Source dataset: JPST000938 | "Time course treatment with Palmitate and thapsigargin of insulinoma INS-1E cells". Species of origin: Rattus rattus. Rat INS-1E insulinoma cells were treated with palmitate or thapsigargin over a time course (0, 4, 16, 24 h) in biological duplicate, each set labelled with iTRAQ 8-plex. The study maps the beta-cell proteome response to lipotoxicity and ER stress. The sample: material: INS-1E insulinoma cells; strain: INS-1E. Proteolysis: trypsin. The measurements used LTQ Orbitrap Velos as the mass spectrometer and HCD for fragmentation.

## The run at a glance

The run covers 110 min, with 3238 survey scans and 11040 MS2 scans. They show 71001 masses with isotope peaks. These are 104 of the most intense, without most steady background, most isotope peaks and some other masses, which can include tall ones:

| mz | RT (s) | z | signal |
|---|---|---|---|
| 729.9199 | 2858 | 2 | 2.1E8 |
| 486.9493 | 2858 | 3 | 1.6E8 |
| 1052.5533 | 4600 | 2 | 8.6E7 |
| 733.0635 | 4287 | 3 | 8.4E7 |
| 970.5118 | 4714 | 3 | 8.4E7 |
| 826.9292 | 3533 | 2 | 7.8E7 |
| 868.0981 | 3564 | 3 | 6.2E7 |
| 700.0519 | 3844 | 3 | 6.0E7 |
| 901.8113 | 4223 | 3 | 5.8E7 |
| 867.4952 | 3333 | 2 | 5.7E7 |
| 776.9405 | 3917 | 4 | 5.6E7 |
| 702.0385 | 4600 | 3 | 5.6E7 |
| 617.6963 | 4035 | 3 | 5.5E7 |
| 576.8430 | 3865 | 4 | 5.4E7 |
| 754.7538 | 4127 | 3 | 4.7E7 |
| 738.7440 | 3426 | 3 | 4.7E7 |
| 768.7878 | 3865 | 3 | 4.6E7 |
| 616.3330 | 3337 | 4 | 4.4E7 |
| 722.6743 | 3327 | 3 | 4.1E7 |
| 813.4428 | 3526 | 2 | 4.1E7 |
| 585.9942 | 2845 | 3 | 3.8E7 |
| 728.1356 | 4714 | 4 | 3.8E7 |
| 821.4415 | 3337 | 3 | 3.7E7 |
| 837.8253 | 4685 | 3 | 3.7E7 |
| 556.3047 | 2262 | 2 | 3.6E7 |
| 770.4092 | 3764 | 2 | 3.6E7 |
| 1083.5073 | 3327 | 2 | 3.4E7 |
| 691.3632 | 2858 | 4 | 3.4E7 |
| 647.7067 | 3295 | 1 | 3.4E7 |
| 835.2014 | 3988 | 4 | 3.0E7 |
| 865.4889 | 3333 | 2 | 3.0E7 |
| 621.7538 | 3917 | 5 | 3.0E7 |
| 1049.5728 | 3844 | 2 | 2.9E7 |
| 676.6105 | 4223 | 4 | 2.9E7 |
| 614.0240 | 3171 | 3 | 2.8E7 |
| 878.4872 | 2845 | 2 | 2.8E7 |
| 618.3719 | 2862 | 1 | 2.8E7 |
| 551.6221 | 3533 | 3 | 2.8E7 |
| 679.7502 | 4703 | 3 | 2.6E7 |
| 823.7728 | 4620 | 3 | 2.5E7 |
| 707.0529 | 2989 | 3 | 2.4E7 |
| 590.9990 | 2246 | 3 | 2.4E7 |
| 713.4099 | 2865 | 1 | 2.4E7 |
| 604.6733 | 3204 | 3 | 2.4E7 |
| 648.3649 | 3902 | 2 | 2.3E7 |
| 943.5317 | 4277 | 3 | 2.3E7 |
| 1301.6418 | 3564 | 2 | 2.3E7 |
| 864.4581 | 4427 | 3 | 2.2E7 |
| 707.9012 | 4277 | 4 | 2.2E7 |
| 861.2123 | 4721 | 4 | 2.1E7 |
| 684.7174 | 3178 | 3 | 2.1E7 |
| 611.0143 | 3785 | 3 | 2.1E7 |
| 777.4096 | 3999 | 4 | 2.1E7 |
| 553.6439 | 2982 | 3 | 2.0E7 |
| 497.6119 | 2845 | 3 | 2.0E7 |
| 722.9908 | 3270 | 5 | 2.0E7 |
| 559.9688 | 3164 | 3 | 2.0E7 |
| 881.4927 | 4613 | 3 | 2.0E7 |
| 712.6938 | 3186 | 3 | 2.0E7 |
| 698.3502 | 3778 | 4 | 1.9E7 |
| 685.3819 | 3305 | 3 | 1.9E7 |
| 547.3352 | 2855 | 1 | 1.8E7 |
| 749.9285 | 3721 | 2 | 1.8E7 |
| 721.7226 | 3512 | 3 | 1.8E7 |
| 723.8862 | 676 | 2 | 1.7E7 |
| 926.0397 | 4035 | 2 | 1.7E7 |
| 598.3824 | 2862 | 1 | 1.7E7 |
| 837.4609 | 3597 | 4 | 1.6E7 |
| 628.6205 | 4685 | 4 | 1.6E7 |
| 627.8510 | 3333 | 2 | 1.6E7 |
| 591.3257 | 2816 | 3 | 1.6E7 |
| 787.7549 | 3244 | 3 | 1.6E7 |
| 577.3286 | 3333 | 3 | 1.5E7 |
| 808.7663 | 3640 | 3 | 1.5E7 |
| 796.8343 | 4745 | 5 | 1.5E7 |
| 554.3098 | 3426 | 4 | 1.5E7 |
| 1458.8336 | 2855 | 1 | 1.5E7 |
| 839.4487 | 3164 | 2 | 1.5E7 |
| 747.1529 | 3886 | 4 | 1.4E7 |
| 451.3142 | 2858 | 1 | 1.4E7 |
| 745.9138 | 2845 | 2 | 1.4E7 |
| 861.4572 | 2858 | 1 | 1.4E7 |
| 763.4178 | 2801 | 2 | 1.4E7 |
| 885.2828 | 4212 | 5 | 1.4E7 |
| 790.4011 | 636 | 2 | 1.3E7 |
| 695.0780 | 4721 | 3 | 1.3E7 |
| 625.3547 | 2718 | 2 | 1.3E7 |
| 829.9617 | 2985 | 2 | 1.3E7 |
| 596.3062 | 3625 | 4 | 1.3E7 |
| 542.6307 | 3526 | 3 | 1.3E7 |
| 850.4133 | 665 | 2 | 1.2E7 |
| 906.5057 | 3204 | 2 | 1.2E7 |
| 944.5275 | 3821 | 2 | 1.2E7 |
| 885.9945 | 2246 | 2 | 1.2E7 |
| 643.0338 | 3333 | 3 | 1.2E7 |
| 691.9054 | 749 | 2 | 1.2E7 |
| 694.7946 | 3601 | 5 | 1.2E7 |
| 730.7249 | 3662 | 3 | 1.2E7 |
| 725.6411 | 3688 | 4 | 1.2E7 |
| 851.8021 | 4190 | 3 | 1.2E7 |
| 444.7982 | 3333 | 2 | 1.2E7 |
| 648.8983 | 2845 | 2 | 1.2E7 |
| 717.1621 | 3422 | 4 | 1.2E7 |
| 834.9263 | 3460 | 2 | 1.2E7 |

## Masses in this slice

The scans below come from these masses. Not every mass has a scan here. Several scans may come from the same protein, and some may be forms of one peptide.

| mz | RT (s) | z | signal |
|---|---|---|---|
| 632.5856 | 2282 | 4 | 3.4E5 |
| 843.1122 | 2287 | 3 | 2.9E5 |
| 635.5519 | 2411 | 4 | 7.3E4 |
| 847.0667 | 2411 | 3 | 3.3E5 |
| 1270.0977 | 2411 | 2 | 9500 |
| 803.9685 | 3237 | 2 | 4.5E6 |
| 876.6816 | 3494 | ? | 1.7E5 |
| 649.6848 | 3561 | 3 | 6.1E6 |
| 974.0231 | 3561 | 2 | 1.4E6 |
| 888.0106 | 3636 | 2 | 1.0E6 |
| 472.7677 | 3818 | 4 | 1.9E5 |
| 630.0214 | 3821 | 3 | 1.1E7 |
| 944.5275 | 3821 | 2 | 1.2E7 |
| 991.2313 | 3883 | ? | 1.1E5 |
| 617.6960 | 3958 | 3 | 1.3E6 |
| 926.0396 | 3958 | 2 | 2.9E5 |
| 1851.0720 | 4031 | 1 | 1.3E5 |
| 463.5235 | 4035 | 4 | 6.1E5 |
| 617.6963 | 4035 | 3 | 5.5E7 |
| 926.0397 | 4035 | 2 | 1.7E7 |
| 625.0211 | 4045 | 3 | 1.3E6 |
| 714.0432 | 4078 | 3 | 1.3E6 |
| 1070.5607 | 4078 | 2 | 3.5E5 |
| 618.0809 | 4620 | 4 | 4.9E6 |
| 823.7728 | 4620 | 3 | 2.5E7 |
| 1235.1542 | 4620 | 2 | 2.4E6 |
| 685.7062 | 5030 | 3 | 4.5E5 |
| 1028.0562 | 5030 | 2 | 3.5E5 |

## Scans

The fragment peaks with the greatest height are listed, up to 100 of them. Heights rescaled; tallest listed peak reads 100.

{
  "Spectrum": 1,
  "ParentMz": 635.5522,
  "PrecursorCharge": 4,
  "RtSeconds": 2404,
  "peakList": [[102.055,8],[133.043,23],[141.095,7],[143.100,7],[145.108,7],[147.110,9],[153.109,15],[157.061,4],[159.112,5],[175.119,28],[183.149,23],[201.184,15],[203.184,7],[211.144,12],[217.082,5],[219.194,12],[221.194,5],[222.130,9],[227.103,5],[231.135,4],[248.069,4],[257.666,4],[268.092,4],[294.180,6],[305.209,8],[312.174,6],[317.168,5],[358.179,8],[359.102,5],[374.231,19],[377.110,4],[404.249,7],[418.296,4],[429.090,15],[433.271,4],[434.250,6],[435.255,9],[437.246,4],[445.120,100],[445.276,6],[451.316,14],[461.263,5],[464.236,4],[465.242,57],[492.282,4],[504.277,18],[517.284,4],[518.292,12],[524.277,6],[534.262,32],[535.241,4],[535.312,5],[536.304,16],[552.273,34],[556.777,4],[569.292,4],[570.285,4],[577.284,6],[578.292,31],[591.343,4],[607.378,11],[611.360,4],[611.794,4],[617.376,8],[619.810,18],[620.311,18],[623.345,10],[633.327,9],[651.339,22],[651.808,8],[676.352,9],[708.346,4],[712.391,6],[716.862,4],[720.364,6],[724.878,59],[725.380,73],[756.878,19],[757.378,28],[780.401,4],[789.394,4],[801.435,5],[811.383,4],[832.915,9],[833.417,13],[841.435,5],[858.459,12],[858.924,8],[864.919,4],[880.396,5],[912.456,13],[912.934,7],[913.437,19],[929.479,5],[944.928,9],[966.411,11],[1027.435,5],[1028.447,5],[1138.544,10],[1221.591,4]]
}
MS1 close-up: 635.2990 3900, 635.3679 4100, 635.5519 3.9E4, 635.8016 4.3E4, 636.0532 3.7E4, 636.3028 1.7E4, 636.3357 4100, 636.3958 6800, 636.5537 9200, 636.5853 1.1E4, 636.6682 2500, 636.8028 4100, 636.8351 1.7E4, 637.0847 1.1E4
Matched peaks: 102.055 = imm E, 133.043 = imm C(cam), 175.119 = y1, 305.209 = cleaved tag, 358.179 = int. PIM(ox), 359.102 = int. C(cam)SE-H2O, 377.110 = int. C(cam)SE, 437.246 = a1, 465.242 = b1, 504.277 = y4, 524.277 = a2, 534.262 = b2-H2O, 552.273 = b2, 569.292 = y10-H2O²⁺, 578.292 = y10²⁺, 619.810 = y11-CH4SO²⁺, 620.311 = y11-CH4SO²⁺ isotope, 623.345 = a3, 633.327 = b3-H2O, 651.339 = b3, 651.808 = y11²⁺, 676.352 = y12-CH4SO²⁺, 708.346 = y12²⁺, 724.878 = y13-CH4SO²⁺, 725.380 = y13-CH4SO²⁺ isotope, 756.878 = y13²⁺, 757.378 = y13²⁺ isotope, 811.383 = b4, 832.915 = y15-CH4SO²⁺, 833.417 = y15-CH4SO²⁺ isotope, 864.919 = y15²⁺, 880.396 = b5-H2O, 912.456 = y8-NH3, 912.934 = y16-CH4SO²⁺, 929.479 = y8, 944.928 = y16²⁺, 1027.435 = b6, 1028.447 = b6 isotope, 1138.544 = y10-NH3
Candidate: (itraq8)-C(cam)SVC(cam)SEPIM(ox)PEPGRDETVR
Estimated confidence: 99%
Could also be: none

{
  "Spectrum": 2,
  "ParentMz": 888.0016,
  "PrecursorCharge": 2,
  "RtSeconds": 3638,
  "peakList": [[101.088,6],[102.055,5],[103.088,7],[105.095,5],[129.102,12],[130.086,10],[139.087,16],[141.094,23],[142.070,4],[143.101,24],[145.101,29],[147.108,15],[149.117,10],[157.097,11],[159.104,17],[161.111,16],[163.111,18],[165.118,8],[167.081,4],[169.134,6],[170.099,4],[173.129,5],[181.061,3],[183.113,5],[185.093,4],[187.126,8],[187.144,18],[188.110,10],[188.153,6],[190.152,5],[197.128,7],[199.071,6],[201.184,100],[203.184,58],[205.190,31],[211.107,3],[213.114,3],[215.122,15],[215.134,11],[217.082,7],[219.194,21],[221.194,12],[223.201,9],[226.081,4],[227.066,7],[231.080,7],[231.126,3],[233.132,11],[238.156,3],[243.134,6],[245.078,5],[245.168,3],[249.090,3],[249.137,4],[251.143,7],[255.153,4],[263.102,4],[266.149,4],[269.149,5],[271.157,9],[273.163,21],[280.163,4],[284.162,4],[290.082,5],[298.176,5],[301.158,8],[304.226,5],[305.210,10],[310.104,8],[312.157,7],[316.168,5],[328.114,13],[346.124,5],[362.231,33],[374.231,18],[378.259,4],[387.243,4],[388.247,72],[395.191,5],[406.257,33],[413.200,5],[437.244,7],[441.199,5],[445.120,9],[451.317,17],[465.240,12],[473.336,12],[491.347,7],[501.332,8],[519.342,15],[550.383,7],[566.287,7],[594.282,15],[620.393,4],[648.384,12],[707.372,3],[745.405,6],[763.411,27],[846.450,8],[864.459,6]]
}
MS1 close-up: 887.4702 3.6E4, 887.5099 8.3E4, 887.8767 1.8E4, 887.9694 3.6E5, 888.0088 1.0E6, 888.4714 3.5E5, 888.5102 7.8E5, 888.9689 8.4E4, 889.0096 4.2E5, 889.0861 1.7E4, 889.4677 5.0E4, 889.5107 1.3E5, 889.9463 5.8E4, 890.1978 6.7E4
Matched peaks: 102.055 = imm E, 305.210 = cleaved tag, 406.257 = b1, 451.317 = y1, 491.347 = a2, 501.332 = b2-H2O, 519.342 = b2, 550.383 = y2, 620.393 = a3, 648.384 = b3, 745.405 = b4-H2O, 763.411 = b4, 846.450 = b5-H2O, 864.459 = b5
Candidate: (itraq8)-TIEDTLM(ox)TVK(itraq8)
Estimated confidence: 90%
Could also be: none

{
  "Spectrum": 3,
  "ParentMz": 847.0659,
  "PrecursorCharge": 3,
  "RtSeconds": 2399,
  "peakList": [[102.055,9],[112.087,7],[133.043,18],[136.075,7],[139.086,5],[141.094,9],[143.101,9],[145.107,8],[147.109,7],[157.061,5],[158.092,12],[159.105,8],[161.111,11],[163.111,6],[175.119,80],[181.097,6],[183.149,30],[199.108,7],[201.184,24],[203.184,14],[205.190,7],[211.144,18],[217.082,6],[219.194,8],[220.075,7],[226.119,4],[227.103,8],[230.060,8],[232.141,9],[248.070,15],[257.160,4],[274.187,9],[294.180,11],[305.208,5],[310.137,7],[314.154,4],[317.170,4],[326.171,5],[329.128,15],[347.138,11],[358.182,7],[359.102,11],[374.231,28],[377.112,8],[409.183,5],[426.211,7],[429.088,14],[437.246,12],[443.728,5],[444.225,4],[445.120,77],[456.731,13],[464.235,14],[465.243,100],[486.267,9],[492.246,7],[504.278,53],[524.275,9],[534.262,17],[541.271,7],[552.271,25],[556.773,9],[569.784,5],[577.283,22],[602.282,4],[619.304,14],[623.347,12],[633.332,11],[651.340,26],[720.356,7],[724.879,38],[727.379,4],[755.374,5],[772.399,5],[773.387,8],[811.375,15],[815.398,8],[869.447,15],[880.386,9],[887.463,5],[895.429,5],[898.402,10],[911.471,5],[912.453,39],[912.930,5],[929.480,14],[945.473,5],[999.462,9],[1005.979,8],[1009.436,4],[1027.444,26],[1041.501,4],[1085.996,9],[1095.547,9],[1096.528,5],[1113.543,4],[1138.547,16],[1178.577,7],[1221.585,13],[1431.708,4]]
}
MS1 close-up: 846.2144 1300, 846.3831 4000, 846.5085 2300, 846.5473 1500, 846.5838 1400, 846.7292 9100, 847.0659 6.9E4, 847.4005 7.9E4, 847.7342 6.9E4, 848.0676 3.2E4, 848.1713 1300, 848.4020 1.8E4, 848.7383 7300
The same neutral mass as scan 1, at another charge and at about the same time. The peaks in common include scan 1's b1, b2, b3, b4, b6, y1, y4 and y8.
Matched peaks: 102.055 = imm E, 112.087 = imm R-NH3, 133.043 = imm C(cam), 158.092 = y1-NH3, 175.119 = y1, 183.149 = int. PI-CO, 199.108 = int. EP-CO, 211.144 = int. PI, 217.082 = int. SE, 220.075 = int. C(cam)S-CO, 227.103 = int. EP, 230.060 = int. C(cam)S-H2O, 248.070 = int. C(cam)S, 257.160 = y2-NH3, 274.187 = y2, 305.208 = cleaved tag, 329.128 = int. SVC(cam)-H2O, 347.138 = int. SVC(cam), 358.182 = int. PIM(ox), 359.102 = int. C(cam)SE-H2O, 377.112 = int. C(cam)SE, 426.211 = int. PGRD, 437.246 = a1, 456.731 = y8-NH3²⁺, 465.243 = b1, 486.267 = y4-H2O, 504.278 = y4, 524.275 = a2, 534.262 = b2-H2O, 552.271 = b2, 569.784 = y10-NH3²⁺, 602.282 = y5-NH3, 619.304 = y5, 623.347 = a3, 633.332 = b3-H2O, 651.340 = b3, 811.375 = b4, 815.398 = y7-NH3, 880.386 = b5-H2O, 898.402 = b5, 911.471 = y8-H2O, 912.453 = y8-NH3, 929.480 = y8, 999.462 = a6, 1009.436 = b6-H2O, 1027.444 = b6, 1041.501 = y9-NH3, 1138.547 = y10-NH3
Candidate: (itraq8)-C(cam)SVC(cam)SEPIM(ox)PEPGRDETVR
Estimated confidence: 99%
Could also be: none

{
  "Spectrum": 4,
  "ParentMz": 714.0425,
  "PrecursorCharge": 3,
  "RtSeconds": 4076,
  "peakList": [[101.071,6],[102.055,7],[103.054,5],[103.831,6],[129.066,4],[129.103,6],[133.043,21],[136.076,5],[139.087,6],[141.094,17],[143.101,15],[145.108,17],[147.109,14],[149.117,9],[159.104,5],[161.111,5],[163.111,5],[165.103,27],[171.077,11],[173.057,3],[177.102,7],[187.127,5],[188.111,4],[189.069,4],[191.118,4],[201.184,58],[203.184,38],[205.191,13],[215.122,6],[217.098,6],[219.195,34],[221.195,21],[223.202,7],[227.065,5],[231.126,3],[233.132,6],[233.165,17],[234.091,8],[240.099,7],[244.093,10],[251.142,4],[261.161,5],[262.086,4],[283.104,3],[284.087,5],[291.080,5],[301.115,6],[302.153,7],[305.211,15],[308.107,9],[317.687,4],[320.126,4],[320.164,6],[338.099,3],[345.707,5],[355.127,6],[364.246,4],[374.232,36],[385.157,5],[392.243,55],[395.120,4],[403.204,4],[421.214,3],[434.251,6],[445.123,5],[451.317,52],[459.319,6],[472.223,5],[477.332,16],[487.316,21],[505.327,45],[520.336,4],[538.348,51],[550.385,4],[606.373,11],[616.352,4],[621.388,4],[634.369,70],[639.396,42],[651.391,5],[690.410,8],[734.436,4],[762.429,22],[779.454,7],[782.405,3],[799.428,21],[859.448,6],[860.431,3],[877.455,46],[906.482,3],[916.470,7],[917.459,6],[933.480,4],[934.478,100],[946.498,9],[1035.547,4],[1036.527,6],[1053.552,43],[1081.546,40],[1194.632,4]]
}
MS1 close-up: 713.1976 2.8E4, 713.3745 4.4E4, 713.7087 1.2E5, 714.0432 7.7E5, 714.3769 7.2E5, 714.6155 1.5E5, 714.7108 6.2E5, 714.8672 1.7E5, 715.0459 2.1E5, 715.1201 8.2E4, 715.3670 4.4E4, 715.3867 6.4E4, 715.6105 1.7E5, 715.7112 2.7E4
Matched peaks: 101.071 = imm Q, 102.055 = imm E, 133.043 = imm C(cam), 173.057 = int. DG, 233.165 = int. FL-CO, 234.091 = int. C(cam)T-CO, 244.093 = int. QD, 261.161 = int. FL, 262.086 = int. C(cam)T, 301.115 = int. QDG, 305.211 = cleaved tag, 308.107 = int. FC(cam), 320.126 = int. DGF, 364.246 = a1, 392.243 = b1, 451.317 = y1, 477.332 = a2, 487.316 = b2-H2O, 505.327 = b2, 520.336 = y2-H2O, 538.348 = y2, 606.373 = a3, 621.388 = y3-H2O, 634.369 = b3, 639.396 = y3, 734.436 = a4, 762.429 = b4, 782.405 = y4-NH3, 799.428 = y4, 859.448 = b5-H2O, 860.431 = b5-NH3, 877.455 = b5, 906.482 = a6, 916.470 = b6-H2O, 917.459 = b6-NH3, 934.478 = b6, 946.498 = y5, 1053.552 = a7, 1081.546 = b7, 1194.632 = b8
Candidate: (itraq8)-SLEQDGFLFC(cam)TSK(itraq8)
Estimated confidence: 99%
Could also be: none

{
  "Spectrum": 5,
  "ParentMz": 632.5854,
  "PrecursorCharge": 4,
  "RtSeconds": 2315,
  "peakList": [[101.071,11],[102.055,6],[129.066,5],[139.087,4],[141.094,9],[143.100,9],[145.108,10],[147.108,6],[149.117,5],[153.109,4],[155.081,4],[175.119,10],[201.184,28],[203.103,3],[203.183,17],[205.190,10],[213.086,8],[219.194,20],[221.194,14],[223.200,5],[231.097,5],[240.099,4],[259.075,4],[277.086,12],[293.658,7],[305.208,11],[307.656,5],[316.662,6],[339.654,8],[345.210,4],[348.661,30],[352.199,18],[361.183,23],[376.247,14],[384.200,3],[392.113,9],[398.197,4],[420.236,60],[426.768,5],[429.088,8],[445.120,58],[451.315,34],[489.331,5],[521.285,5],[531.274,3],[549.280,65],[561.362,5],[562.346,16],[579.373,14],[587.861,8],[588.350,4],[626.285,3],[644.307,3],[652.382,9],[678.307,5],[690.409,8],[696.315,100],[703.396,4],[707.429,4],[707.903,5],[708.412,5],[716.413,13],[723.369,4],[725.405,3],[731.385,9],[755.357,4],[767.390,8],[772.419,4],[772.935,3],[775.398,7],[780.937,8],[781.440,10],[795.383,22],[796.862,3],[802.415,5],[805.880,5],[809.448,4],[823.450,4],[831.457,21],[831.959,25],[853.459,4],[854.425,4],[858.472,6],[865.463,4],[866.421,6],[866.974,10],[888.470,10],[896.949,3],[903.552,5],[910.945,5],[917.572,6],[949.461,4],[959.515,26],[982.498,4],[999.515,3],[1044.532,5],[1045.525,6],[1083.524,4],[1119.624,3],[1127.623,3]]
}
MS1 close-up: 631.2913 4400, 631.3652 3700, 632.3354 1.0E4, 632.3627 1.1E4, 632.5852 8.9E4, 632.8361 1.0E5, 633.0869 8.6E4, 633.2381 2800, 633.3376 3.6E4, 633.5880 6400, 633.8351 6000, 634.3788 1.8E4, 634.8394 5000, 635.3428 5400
Matched peaks: 101.071 = imm Q, 102.055 = imm E, 203.103 = int. TE-CO, 213.086 = int. TE-H2O, 231.097 = int. TE, 259.075 = int. EM(ox)-H2O, 277.086 = int. EM(ox), 305.208 = cleaved tag, 420.236 = b1, 451.315 = y1, 521.285 = a2, 531.274 = b2-H2O, 549.280 = b2, 561.362 = y2-H2O, 562.346 = y2-NH3, 579.373 = y2, 587.861 = y7²⁺, 652.382 = y8²⁺, 678.307 = b3-H2O, 690.409 = y3-NH3, 696.315 = b3, 707.429 = y3, 707.903 = y9-NH3²⁺, 708.412 = y9-NH3²⁺ isotope, 716.413 = y9²⁺, 731.385 = b4-CH4SO, 755.357 = b10²⁺, 767.390 = a4, 772.419 = y10-NH3²⁺, 780.937 = y10²⁺, 781.440 = y10²⁺ isotope, 795.383 = b4, 802.415 = b5-CH4SO, 805.880 = b11²⁺, 831.457 = y11²⁺, 831.959 = y11²⁺ isotope, 866.421 = b5, 866.974 = y12²⁺, 910.945 = b13²⁺, 917.572 = y5, 949.461 = b6-H2O
Candidate: (itraq8)-DEM(ox)VATEQERTPLQQK(itraq8)
Estimated confidence: 99%
Could also be: none

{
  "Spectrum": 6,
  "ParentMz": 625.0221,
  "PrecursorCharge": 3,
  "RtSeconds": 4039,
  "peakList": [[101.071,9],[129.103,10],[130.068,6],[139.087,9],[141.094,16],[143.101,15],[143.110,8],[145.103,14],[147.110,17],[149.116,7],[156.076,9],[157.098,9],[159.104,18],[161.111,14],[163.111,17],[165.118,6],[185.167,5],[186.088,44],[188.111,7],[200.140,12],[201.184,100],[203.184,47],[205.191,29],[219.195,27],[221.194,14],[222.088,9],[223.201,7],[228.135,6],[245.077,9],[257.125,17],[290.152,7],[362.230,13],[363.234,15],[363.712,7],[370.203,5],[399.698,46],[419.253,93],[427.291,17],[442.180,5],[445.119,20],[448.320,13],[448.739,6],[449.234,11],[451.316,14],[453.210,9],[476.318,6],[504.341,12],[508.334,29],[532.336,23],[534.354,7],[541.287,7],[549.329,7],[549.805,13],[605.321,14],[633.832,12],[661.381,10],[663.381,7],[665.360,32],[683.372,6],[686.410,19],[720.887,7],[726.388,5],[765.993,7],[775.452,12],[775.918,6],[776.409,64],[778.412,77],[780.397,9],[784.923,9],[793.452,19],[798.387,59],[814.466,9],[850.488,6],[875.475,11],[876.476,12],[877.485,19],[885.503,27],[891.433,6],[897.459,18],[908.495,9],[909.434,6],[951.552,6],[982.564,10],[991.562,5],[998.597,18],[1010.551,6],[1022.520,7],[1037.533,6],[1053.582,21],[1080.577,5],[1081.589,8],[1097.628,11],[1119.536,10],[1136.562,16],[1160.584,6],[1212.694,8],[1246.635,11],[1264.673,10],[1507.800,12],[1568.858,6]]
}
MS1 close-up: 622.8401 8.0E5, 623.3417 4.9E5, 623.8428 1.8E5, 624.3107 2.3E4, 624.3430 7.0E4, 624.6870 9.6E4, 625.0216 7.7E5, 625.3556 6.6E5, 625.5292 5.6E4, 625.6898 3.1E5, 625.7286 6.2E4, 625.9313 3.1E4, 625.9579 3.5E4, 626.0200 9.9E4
Matched peaks: nothing assigned
Candidate: none found

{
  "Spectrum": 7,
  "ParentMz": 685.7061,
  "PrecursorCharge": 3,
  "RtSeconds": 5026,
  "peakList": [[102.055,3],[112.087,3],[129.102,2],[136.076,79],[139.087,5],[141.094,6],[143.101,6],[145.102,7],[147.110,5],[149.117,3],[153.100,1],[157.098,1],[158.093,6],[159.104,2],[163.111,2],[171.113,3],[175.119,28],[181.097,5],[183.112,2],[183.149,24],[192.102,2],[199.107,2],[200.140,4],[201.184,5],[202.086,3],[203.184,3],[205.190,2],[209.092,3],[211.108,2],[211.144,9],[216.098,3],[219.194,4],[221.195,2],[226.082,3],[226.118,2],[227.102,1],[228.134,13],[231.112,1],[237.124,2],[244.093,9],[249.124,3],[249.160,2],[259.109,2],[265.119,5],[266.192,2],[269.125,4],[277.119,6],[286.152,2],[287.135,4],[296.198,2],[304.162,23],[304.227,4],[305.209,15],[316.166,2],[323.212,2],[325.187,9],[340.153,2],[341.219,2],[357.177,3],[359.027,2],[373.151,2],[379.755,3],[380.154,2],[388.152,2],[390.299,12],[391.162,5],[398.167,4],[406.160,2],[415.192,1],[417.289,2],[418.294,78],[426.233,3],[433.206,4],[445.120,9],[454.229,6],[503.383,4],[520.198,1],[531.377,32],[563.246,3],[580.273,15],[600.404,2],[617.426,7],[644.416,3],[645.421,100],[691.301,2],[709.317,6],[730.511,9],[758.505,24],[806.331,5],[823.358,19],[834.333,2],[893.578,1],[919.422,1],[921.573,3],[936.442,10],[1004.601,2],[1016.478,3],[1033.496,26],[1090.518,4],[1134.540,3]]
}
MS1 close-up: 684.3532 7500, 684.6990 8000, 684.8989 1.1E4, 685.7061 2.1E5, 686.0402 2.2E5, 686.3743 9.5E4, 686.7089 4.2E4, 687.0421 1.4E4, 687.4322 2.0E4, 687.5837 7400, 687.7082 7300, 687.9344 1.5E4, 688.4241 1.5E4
Matched peaks: 102.055 = imm E, 112.087 = imm R-NH3, 136.076 = imm Y, 158.093 = y1-NH3, 171.113 = int. TP-CO, 175.119 = y1, 181.097 = int. TP-H2O, 183.149 = int. PL-CO, 199.107 = int. TP, 200.140 = int. LN-CO, 211.144 = int. PL, 216.098 = int. NE-CO, 226.082 = int. NE-H2O, 228.134 = int. LN, 237.124 = int. YT-CO, 244.093 = int. NE, 249.124 = int. EF-CO, 259.109 = int. EF-H2O, 265.119 = int. YT, 277.119 = int. EF, 286.152 = y2-H2O, 287.135 = y2-NH3, 304.162 = y2, 305.209 = cleaved tag, 325.187 = int. PLN, 341.219 = int. LNL, 357.177 = int. LNE, 373.151 = int. NEF-H2O, 388.152 = int. EFE-H2O, 390.299 = a1, 391.162 = int. NEF, 406.160 = int. EFE, 415.192 = y3-H2O, 418.294 = b1, 426.233 = int. TPLN, 433.206 = y3, 454.229 = int. PLNE, 503.383 = a2, 520.198 = int. NEFE, 531.377 = b2, 563.246 = y4-NH3, 580.273 = y4, 617.426 = a3, 645.421 = b3, 691.301 = y5-H2O, 709.317 = y5, 730.511 = a4, 758.505 = b4, 806.331 = y6-NH3, 823.358 = y6, 893.578 = a5, 919.422 = y7-NH3, 921.573 = b5, 936.442 = y7, 1004.601 = b6-H2O, 1016.478 = y8-NH3, 1033.496 = y8, 1134.540 = y9
Candidate: (itraq8)-ILNLYTPLNEFEER
Estimated confidence: 99%
Could also be: none

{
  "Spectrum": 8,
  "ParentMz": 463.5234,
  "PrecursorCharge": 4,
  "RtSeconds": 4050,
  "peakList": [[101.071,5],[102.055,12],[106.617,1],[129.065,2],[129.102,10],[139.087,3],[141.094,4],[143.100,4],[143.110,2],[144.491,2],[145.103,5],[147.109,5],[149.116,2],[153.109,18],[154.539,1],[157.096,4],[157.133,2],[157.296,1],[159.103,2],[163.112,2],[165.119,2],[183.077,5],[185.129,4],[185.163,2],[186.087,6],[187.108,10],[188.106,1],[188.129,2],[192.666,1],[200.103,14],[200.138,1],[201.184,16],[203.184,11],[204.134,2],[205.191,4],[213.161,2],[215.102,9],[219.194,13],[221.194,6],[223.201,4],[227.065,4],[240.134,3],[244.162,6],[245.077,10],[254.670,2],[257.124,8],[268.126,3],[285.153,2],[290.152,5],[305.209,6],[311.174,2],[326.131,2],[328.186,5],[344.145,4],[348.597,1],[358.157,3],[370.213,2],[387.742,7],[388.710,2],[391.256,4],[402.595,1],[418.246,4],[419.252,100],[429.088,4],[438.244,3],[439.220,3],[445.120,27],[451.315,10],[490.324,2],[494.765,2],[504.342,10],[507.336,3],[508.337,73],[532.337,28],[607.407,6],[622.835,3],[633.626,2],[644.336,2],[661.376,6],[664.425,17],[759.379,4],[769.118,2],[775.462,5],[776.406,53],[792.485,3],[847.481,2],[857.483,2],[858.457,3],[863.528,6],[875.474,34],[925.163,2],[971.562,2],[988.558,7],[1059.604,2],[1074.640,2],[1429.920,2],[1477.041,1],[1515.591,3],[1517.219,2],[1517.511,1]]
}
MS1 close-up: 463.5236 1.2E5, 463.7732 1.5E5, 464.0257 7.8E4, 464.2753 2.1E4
Matched peaks: 101.071 = imm Q, 102.055 = imm E, 129.102 = int. GV-CO, 157.096 = int. GV, 157.133 = int. IA-CO, 185.129 = int. IA, 185.163 = int. VI-CO, 186.087 = int. QG, 187.108 = int. DV-CO, 200.103 = int. AQ, 213.161 = int. VI, 215.102 = int. DV, 227.065 = int. ED-H2O, 245.077 = int. ED, 254.670 = y2²⁺, 257.124 = int. AQG, 285.153 = int. QGV, 305.209 = cleaved tag, 326.131 = int. EDV-H2O, 328.186 = int. DVI, 344.145 = int. EDV, 358.157 = int. IED, 370.213 = int. IAQG, 391.256 = a1, 419.252 = b1, 451.315 = y1, 490.324 = y2-H2O, 504.342 = a2, 508.337 = y2, 532.337 = b2, 607.407 = y3, 661.376 = b3, 664.425 = y4, 759.379 = b4-NH3, 775.462 = y5-NH3, 776.406 = b4, 792.485 = y5, 847.481 = a5, 858.457 = b5-NH3, 863.528 = y6, 875.474 = b5, 988.558 = b6, 1059.604 = b7
Candidate: (itraq8)-NIEDVIAQGVGK(itraq8)
Estimated confidence: 99%
Could also be: none

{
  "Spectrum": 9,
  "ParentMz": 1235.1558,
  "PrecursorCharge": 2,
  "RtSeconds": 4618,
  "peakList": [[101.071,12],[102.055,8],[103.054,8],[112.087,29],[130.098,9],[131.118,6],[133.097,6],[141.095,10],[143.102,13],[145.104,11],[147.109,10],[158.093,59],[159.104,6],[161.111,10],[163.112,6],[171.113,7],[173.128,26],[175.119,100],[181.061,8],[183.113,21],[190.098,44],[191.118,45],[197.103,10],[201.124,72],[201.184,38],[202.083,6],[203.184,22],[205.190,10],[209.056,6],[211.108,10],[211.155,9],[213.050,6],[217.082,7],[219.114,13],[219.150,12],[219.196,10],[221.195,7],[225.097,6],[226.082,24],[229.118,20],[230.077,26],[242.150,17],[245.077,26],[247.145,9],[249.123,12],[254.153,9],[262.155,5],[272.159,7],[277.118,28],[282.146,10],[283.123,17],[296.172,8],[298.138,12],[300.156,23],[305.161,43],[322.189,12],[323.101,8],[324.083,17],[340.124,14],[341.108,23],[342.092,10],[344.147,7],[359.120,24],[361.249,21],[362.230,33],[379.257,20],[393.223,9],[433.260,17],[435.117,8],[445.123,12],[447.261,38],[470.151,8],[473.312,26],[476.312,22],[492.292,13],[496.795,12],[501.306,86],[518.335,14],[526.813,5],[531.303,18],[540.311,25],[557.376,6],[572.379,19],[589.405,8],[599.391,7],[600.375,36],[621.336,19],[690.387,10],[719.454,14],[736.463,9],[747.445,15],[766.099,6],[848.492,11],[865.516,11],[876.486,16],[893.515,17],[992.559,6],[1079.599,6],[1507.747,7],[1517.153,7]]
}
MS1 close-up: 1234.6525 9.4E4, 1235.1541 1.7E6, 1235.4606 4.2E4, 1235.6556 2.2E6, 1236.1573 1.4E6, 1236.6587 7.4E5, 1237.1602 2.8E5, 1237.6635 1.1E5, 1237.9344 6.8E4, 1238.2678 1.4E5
Matched peaks: 101.071 = imm Q, 102.055 = imm E, 112.087 = imm R-NH3, 158.093 = y1-NH3, 175.119 = y1, 254.153 = int. SLA-H2O, 272.159 = int. SLA, 300.156 = int. LAD, 305.161 = y2-NH3, 322.189 = y2, 341.108 = int. NDE-H2O, 344.147 = int. DEV, 359.120 = int. NDE, 362.230 = b1, 393.223 = y3, 492.292 = y4, 501.306 = b2-NH3, 518.335 = b2, 589.405 = a3, 599.391 = b3-H2O, 600.375 = b3-NH3, 621.336 = y5, 747.445 = b4-NH3, 865.516 = a5, 876.486 = b5-NH3, 893.515 = b5, 1079.599 = b7
Candidate: (itraq8)-GRVFEVSLADLQNDEVAFR
Estimated confidence: 99%
Could also be: none

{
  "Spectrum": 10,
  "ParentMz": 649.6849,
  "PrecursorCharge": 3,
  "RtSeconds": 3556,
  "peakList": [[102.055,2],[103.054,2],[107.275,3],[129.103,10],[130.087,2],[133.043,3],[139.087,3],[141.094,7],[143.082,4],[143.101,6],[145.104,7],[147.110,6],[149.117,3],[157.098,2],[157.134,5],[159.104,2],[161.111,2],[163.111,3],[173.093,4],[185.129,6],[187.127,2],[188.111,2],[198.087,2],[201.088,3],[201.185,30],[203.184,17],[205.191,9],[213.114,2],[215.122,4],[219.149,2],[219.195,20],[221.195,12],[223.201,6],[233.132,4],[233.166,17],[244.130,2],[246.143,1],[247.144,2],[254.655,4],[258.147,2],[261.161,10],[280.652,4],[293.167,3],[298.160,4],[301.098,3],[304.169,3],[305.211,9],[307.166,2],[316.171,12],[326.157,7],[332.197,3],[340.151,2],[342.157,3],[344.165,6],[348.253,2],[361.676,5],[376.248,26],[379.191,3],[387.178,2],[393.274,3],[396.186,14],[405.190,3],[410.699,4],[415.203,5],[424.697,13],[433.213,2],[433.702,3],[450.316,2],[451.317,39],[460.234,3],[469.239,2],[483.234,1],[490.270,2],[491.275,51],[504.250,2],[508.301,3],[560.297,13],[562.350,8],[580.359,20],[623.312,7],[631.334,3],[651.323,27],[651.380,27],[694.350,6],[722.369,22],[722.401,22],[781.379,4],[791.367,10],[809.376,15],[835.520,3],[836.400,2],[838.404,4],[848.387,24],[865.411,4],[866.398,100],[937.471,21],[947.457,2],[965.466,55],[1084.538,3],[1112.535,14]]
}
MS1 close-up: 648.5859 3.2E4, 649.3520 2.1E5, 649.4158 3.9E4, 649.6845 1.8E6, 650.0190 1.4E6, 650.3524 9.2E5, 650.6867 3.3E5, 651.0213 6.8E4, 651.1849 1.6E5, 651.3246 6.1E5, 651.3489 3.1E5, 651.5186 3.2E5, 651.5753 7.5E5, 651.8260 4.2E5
Matched peaks: 102.055 = imm E, 129.103 = int. GV-CO, 133.043 = imm C(cam), 143.082 = int. AA, 157.098 = int. GV, 157.134 = int. LA-CO, 173.093 = int. AE-CO, 185.129 = int. LA, 201.088 = int. AE, 219.149 = int. VF-CO, 233.166 = int. FL-CO, 244.130 = int. SGV, 247.144 = int. VF, 261.161 = int. FL, 304.169 = int. GVF, 305.211 = cleaved tag, 332.197 = int. FLA, 348.253 = a1, 376.248 = b1, 451.317 = y1, 491.275 = b2, 562.350 = y2-H2O, 580.359 = y2, 623.312 = a3, 781.379 = a5, 791.367 = b5-H2O, 809.376 = b5, 835.520 = y5, 838.404 = a6, 848.387 = b6-H2O, 866.398 = b6, 937.471 = a7, 947.457 = b7-H2O, 965.466 = b7, 1084.538 = a8, 1112.535 = b8
Candidate: (itraq8)-ADC(cam)ASGVFLAAEK(itraq8)
Estimated confidence: 99%
Could also be: none

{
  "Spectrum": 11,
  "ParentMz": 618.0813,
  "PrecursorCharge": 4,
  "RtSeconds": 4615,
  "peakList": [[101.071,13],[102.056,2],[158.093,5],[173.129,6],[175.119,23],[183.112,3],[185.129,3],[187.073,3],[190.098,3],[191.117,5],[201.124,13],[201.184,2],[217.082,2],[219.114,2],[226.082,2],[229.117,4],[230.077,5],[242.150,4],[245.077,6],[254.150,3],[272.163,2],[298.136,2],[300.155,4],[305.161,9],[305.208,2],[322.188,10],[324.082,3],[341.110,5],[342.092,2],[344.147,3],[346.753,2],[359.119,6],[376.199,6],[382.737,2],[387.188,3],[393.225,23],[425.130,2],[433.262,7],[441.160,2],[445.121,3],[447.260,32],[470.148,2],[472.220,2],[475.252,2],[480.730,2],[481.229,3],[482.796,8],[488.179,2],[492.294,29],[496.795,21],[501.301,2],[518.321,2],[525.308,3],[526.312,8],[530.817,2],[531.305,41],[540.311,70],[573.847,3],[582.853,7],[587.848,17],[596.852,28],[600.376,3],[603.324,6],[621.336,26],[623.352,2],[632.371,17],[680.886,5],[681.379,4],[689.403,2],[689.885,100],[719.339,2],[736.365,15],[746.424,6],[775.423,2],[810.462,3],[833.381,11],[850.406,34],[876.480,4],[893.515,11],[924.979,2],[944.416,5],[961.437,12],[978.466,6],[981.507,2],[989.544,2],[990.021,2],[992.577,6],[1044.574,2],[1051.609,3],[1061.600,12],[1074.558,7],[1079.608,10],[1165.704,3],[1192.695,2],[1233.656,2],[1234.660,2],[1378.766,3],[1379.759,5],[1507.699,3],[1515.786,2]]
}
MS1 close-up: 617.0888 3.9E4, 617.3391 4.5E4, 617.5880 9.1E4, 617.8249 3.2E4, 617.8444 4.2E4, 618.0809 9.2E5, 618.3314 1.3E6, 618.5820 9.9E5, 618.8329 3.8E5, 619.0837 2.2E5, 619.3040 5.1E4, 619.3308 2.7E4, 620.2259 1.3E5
Same neutral mass as scan 9, in a different charge state and at about the same time. The peaks in common include that scan's b5, b7, y1, y2, y3, y4 and y5.
Matched peaks: 101.071 = imm Q, 102.056 = imm E, 158.093 = y1-NH3, 173.129 = int. SL-CO, 175.119 = y1, 183.112 = int. SL-H2O, 185.129 = int. LA, 187.073 = int. AD, 191.117 = int. AF-CO, 201.124 = int. SL, 217.082 = int. DE-CO, 219.114 = int. AF, 229.117 = int. EV, 230.077 = int. ND, 242.150 = int. LQ, 245.077 = int. DE, 254.150 = int. SLA-H2O, 272.163 = int. SLA, 300.155 = int. LAD, 305.161 = y2-NH3, 305.208 = cleaved tag, 322.188 = y2, 341.110 = int. NDE-H2O, 344.147 = int. DEV, 359.119 = int. NDE, 376.199 = y3-NH3, 382.737 = b4²⁺, 387.188 = int. SLAD, 393.225 = y3, 447.260 = b5²⁺, 475.252 = int. VFEV, 480.730 = y8-H2O²⁺, 481.229 = y8-NH3²⁺, 492.294 = y4, 496.795 = b6²⁺, 501.301 = b2-NH3, 531.305 = b7-H2O²⁺, 540.311 = b7²⁺, 587.848 = b8-H2O²⁺, 596.852 = b8²⁺, 600.376 = b3-NH3, 603.324 = y5-H2O, 621.336 = y5, 632.371 = b9²⁺, 680.886 = b10-H2O²⁺, 681.379 = b10-NH3²⁺, 689.885 = b10²⁺, 719.339 = y6-NH3, 736.365 = y6, 746.424 = b11²⁺, 810.462 = b12²⁺, 833.381 = y7-NH3, 850.406 = y7, 876.480 = b5-NH3, 893.515 = b5, 924.979 = b14²⁺, 961.437 = y8-NH3, 978.466 = y8, 992.577 = b6, 1051.609 = a7, 1061.600 = b7-H2O, 1074.558 = b17²⁺, 1079.608 = b7, 1192.695 = b8, 1378.766 = b10, 1379.759 = b10 isotope
Candidate: (itraq8)-GRVFEVSLADLQNDEVAFR
Estimated confidence: 99%
Could also be: none

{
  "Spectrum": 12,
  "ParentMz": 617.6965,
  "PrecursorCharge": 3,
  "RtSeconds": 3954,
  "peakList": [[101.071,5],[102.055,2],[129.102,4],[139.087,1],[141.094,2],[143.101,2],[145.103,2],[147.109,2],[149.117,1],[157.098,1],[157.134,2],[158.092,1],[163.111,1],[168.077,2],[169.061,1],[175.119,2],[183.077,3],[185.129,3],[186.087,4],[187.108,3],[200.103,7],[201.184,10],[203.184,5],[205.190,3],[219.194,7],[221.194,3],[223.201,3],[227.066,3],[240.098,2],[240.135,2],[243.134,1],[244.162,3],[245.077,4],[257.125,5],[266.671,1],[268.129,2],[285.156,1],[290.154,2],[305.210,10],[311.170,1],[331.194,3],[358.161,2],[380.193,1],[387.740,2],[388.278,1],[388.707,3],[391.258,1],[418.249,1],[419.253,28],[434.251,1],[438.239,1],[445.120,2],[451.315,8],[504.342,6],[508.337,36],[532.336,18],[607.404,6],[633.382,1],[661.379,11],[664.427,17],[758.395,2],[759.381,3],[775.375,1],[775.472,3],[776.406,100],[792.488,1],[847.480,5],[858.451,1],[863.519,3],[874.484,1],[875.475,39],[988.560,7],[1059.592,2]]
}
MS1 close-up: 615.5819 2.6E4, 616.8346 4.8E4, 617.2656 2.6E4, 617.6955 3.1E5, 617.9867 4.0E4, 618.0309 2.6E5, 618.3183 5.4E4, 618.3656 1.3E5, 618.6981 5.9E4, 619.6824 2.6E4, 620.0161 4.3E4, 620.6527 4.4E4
The same neutral mass as scan 8, in a different charge state, but 2 min earlier. Shared peaks include that scan's b6, b7, y1, y2, y3, y4, y5 and y6.
Matched peaks: 101.071 = imm Q, 102.055 = imm E, 129.102 = int. GV-CO, 157.098 = int. GV, 157.134 = int. IA-CO, 158.092 = int. QG-CO, 185.129 = int. IA, 186.087 = int. QG, 200.103 = int. AQ, 227.066 = int. ED-H2O, 243.134 = int. IE, 245.077 = int. ED, 257.125 = int. AQG, 285.156 = int. QGV, 305.210 = cleaved tag, 358.161 = int. IED, 391.258 = a1, 419.253 = b1, 451.315 = y1, 504.342 = a2, 508.337 = y2, 532.336 = b2, 607.404 = y3, 633.382 = a3, 661.379 = b3, 664.427 = y4, 758.395 = b4-H2O, 759.381 = b4-NH3, 776.406 = b4, 792.488 = y5, 847.480 = a5, 858.451 = b5-NH3, 863.519 = y6, 875.475 = b5, 988.560 = b6, 1059.592 = b7
Candidate: (itraq8)-NIEDVIAQGVGK(itraq8)
Estimated confidence: 99%
Could also be: none

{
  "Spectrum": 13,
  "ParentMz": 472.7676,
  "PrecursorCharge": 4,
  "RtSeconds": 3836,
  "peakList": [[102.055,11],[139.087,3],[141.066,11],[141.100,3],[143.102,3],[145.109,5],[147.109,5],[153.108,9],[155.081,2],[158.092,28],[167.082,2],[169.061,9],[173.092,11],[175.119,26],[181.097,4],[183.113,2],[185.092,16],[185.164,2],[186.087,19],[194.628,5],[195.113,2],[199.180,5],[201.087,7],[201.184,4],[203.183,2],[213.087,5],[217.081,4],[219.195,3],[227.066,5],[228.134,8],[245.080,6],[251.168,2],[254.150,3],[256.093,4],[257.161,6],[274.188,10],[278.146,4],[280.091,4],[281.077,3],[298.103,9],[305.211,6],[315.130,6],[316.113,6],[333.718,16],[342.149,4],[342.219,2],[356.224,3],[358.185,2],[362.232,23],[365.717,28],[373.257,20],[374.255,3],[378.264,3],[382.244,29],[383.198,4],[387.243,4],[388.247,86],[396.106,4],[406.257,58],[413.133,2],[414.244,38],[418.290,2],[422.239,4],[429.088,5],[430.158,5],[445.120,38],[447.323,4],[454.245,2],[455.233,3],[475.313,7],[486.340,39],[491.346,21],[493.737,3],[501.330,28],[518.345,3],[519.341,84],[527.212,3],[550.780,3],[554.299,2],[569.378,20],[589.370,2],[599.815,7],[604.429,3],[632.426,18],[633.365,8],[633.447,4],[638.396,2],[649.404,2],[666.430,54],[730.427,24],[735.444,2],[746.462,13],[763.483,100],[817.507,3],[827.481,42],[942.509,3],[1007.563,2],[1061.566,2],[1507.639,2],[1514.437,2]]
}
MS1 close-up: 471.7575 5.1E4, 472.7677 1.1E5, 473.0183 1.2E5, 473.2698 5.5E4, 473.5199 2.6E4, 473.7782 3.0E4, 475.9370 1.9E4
Matched peaks: 102.055 = imm E, 158.092 = y1-NH3, 173.092 = int. AE-CO, 175.119 = y1, 185.092 = int. DP-CO, 186.087 = int. NA, 195.113 = int. PP, 201.087 = int. AE, 213.087 = int. DP, 217.081 = int. ED-CO, 227.066 = int. ED-H2O, 228.134 = int. IN, 245.080 = int. ED, 257.161 = y2-NH3, 274.188 = y2, 298.103 = int. AED-H2O, 305.211 = cleaved tag, 315.130 = int. NAE, 316.113 = int. AED, 333.718 = y6-CH4SO²⁺, 342.149 = int. PPM(ox), 356.224 = y3-NH3, 358.185 = int. PM(ox)I, 365.717 = y6²⁺, 373.257 = y3, 374.255 = y3 isotope, 378.264 = a1, 382.244 = y7-CH4SO²⁺, 406.257 = b1, 414.244 = y7²⁺, 430.158 = int. NAED, 455.233 = int. PPM(ox)I, 486.340 = y4, 491.346 = a2, 501.330 = b2-H2O, 519.341 = b2, 554.299 = int. PPM(ox)IV, 569.378 = y5-CH4SO, 604.429 = a3, 632.426 = b3, 666.430 = y6-CH4SO, 730.427 = y6, 746.462 = b4, 763.483 = y7-CH4SO, 817.507 = b5, 827.481 = y7, 942.509 = y8, 1007.563 = y9-CH4SO, 1061.566 = b7
Candidate: (itraq8)-TLINAEDPPM(ox)IVVR
Estimated confidence: 99%
Could also be: none

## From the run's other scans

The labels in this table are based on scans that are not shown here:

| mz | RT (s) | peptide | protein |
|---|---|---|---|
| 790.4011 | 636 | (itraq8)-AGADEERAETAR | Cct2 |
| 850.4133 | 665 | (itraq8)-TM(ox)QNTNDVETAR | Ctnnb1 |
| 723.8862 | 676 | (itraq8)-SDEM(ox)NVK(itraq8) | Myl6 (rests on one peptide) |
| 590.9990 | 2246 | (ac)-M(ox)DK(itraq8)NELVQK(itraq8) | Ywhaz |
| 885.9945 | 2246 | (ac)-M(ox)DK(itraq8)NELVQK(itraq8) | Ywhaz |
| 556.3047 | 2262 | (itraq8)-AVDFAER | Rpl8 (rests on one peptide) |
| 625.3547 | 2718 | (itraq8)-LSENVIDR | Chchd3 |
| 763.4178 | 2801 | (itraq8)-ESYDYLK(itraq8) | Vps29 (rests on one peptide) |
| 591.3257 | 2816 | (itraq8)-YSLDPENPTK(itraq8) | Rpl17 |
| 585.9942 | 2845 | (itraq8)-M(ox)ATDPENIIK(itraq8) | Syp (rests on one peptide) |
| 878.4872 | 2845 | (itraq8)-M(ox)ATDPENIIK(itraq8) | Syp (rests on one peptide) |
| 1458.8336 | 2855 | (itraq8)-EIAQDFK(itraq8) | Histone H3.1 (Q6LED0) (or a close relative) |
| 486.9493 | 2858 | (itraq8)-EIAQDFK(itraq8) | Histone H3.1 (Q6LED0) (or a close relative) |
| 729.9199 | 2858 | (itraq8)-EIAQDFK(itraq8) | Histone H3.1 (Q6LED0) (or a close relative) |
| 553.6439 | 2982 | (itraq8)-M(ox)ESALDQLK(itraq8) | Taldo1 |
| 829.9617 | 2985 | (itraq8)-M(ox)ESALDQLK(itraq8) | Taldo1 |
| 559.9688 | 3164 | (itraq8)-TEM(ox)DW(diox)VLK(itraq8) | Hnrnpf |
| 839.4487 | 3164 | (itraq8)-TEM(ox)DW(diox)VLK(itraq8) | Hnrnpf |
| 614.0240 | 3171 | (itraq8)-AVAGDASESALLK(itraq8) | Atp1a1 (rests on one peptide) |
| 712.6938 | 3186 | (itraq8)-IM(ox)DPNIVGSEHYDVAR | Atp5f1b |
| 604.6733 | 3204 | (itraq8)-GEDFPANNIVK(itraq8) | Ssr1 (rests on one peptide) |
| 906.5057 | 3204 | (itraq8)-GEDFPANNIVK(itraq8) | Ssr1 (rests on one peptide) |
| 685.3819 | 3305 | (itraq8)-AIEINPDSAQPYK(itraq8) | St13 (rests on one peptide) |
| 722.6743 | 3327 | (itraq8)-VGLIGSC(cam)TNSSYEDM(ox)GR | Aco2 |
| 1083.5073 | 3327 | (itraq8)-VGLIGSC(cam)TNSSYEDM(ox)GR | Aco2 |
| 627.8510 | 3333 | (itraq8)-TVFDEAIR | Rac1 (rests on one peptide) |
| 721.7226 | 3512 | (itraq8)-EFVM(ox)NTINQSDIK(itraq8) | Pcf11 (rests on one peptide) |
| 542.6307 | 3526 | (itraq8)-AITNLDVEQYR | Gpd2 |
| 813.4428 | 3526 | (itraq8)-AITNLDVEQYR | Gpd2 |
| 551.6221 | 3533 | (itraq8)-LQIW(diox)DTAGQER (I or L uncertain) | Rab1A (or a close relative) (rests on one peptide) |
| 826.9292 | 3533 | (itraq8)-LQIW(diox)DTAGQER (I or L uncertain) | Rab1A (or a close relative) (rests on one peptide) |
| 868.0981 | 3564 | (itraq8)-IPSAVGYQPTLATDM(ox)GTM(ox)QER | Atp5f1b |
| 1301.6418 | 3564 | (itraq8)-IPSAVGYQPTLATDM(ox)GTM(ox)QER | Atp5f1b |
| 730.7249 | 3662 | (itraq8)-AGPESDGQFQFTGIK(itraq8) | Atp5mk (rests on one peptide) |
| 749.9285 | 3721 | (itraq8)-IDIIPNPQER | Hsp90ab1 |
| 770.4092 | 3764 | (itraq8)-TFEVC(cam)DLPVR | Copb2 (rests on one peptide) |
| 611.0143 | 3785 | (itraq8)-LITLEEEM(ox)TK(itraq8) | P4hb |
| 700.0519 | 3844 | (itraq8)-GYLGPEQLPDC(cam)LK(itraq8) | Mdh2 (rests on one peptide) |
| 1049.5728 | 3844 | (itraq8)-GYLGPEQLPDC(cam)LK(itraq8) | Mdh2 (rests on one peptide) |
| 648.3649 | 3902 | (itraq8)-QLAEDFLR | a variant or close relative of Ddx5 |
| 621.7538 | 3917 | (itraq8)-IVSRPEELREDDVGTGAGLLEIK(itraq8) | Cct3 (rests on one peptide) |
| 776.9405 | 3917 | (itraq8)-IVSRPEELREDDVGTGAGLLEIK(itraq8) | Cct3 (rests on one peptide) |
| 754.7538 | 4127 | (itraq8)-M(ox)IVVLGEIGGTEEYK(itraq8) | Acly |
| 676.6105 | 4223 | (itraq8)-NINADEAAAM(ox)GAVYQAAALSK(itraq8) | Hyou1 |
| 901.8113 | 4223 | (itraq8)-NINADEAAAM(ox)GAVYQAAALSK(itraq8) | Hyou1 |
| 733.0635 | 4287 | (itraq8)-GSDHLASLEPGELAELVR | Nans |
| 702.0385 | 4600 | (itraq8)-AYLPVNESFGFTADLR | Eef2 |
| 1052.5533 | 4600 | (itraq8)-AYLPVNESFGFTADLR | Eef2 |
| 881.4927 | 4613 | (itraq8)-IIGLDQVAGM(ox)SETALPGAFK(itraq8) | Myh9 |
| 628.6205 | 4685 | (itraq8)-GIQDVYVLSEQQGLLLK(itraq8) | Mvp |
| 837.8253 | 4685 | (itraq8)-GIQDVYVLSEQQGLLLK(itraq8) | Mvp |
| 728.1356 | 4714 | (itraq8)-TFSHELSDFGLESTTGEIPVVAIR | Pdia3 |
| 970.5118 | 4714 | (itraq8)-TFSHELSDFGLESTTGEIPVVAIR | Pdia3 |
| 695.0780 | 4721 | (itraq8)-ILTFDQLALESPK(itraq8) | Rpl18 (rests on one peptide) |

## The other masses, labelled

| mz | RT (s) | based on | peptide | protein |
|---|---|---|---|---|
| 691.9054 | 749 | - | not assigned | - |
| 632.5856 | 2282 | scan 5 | (itraq8)-DEM(ox)VATEQERTPLQQK(itraq8) | Atp2a2 |
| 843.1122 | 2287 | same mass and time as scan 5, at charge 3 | (itraq8)-DEM(ox)VATEQERTPLQQK(itraq8) | Atp2a2 |
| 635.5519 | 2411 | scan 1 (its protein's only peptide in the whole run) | (itraq8)-C(cam)SVC(cam)SEPIM(ox)PEPGRDETVR | Zyx (rests on one peptide) |
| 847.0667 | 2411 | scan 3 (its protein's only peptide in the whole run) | (itraq8)-C(cam)SVC(cam)SEPIM(ox)PEPGRDETVR | Zyx (rests on one peptide) |
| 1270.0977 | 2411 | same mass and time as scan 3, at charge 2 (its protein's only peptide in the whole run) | (itraq8)-C(cam)SVC(cam)SEPIM(ox)PEPGRDETVR | Zyx (rests on one peptide) |
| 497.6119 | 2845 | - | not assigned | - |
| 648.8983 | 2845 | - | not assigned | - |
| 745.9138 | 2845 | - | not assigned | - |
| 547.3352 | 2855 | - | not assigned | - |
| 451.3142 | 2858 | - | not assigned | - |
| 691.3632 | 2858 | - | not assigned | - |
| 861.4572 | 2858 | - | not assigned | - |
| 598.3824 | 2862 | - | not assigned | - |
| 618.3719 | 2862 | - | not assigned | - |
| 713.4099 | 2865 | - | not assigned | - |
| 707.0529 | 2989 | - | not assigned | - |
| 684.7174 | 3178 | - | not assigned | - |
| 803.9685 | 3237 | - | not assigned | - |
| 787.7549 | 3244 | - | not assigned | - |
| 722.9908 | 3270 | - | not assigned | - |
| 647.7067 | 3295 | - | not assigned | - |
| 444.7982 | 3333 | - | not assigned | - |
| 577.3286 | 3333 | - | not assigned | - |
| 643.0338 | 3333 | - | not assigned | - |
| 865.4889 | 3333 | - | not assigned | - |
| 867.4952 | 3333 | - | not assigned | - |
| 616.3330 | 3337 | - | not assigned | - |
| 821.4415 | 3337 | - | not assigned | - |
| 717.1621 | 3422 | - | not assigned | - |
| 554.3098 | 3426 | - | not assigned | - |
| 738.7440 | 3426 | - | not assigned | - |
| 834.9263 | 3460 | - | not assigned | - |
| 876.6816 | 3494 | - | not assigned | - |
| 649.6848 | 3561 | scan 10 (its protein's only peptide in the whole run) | (itraq8)-ADC(cam)ASGVFLAAEK(itraq8) | Ap1g1 (rests on one peptide) |
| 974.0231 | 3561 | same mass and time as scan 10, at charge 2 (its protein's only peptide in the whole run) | (itraq8)-ADC(cam)ASGVFLAAEK(itraq8) | Ap1g1 (rests on one peptide) |
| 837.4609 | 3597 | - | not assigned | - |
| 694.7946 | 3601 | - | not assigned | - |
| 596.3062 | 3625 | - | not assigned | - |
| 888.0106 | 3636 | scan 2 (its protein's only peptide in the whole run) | (itraq8)-TIEDTLM(ox)TVK(itraq8) | Arfip1 (rests on one peptide) |
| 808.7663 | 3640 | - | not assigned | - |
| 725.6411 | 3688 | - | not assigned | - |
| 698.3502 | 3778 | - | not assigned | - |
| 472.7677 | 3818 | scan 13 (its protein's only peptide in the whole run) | (itraq8)-TLINAEDPPM(ox)IVVR | Iqgap1 (rests on one peptide) |
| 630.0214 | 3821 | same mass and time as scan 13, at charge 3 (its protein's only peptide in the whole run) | (itraq8)-TLINAEDPPM(ox)IVVR | Iqgap1 (rests on one peptide) |
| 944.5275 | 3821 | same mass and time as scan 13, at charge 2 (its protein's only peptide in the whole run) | (itraq8)-TLINAEDPPM(ox)IVVR | Iqgap1 (rests on one peptide) |
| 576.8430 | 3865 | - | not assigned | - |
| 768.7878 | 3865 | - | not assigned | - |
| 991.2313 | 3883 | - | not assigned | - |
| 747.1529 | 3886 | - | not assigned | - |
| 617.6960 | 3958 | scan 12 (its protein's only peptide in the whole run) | (itraq8)-NIEDVIAQGVGK(itraq8) | Rplp2 (rests on one peptide) |
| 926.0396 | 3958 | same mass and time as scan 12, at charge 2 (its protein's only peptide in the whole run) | (itraq8)-NIEDVIAQGVGK(itraq8) | Rplp2 (rests on one peptide) |
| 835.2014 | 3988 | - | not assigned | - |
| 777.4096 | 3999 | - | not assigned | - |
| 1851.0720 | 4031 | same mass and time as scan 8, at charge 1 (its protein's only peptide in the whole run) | (itraq8)-NIEDVIAQGVGK(itraq8) | Rplp2 (rests on one peptide) |
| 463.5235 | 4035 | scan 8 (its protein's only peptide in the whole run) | (itraq8)-NIEDVIAQGVGK(itraq8) | Rplp2 (rests on one peptide) |
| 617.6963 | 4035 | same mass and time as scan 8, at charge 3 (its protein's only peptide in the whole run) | (itraq8)-NIEDVIAQGVGK(itraq8) | Rplp2 (rests on one peptide) |
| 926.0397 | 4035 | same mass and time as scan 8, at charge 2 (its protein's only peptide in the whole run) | (itraq8)-NIEDVIAQGVGK(itraq8) | Rplp2 (rests on one peptide) |
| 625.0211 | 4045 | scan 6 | not assigned | - |
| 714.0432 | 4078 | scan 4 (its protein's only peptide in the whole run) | (itraq8)-SLEQDGFLFC(cam)TSK(itraq8) | Sp110 (rests on one peptide) |
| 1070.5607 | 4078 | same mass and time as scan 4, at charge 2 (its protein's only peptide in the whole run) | (itraq8)-SLEQDGFLFC(cam)TSK(itraq8) | Sp110 (rests on one peptide) |
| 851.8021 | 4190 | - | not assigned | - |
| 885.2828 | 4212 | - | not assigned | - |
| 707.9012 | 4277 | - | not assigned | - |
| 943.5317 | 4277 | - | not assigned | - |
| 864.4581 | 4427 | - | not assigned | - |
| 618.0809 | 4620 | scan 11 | (itraq8)-GRVFEVSLADLQNDEVAFR | Rps3a |
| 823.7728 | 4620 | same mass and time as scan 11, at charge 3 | (itraq8)-GRVFEVSLADLQNDEVAFR | Rps3a |
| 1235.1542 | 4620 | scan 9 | (itraq8)-GRVFEVSLADLQNDEVAFR | Rps3a |
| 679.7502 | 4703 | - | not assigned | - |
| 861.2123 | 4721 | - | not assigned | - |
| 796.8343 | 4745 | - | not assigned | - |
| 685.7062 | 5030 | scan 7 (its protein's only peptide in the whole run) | (itraq8)-ILNLYTPLNEFEER | Myo5b (rests on one peptide) |
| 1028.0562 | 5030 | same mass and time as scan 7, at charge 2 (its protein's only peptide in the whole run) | (itraq8)-ILNLYTPLNEFEER | Myo5b (rests on one peptide) |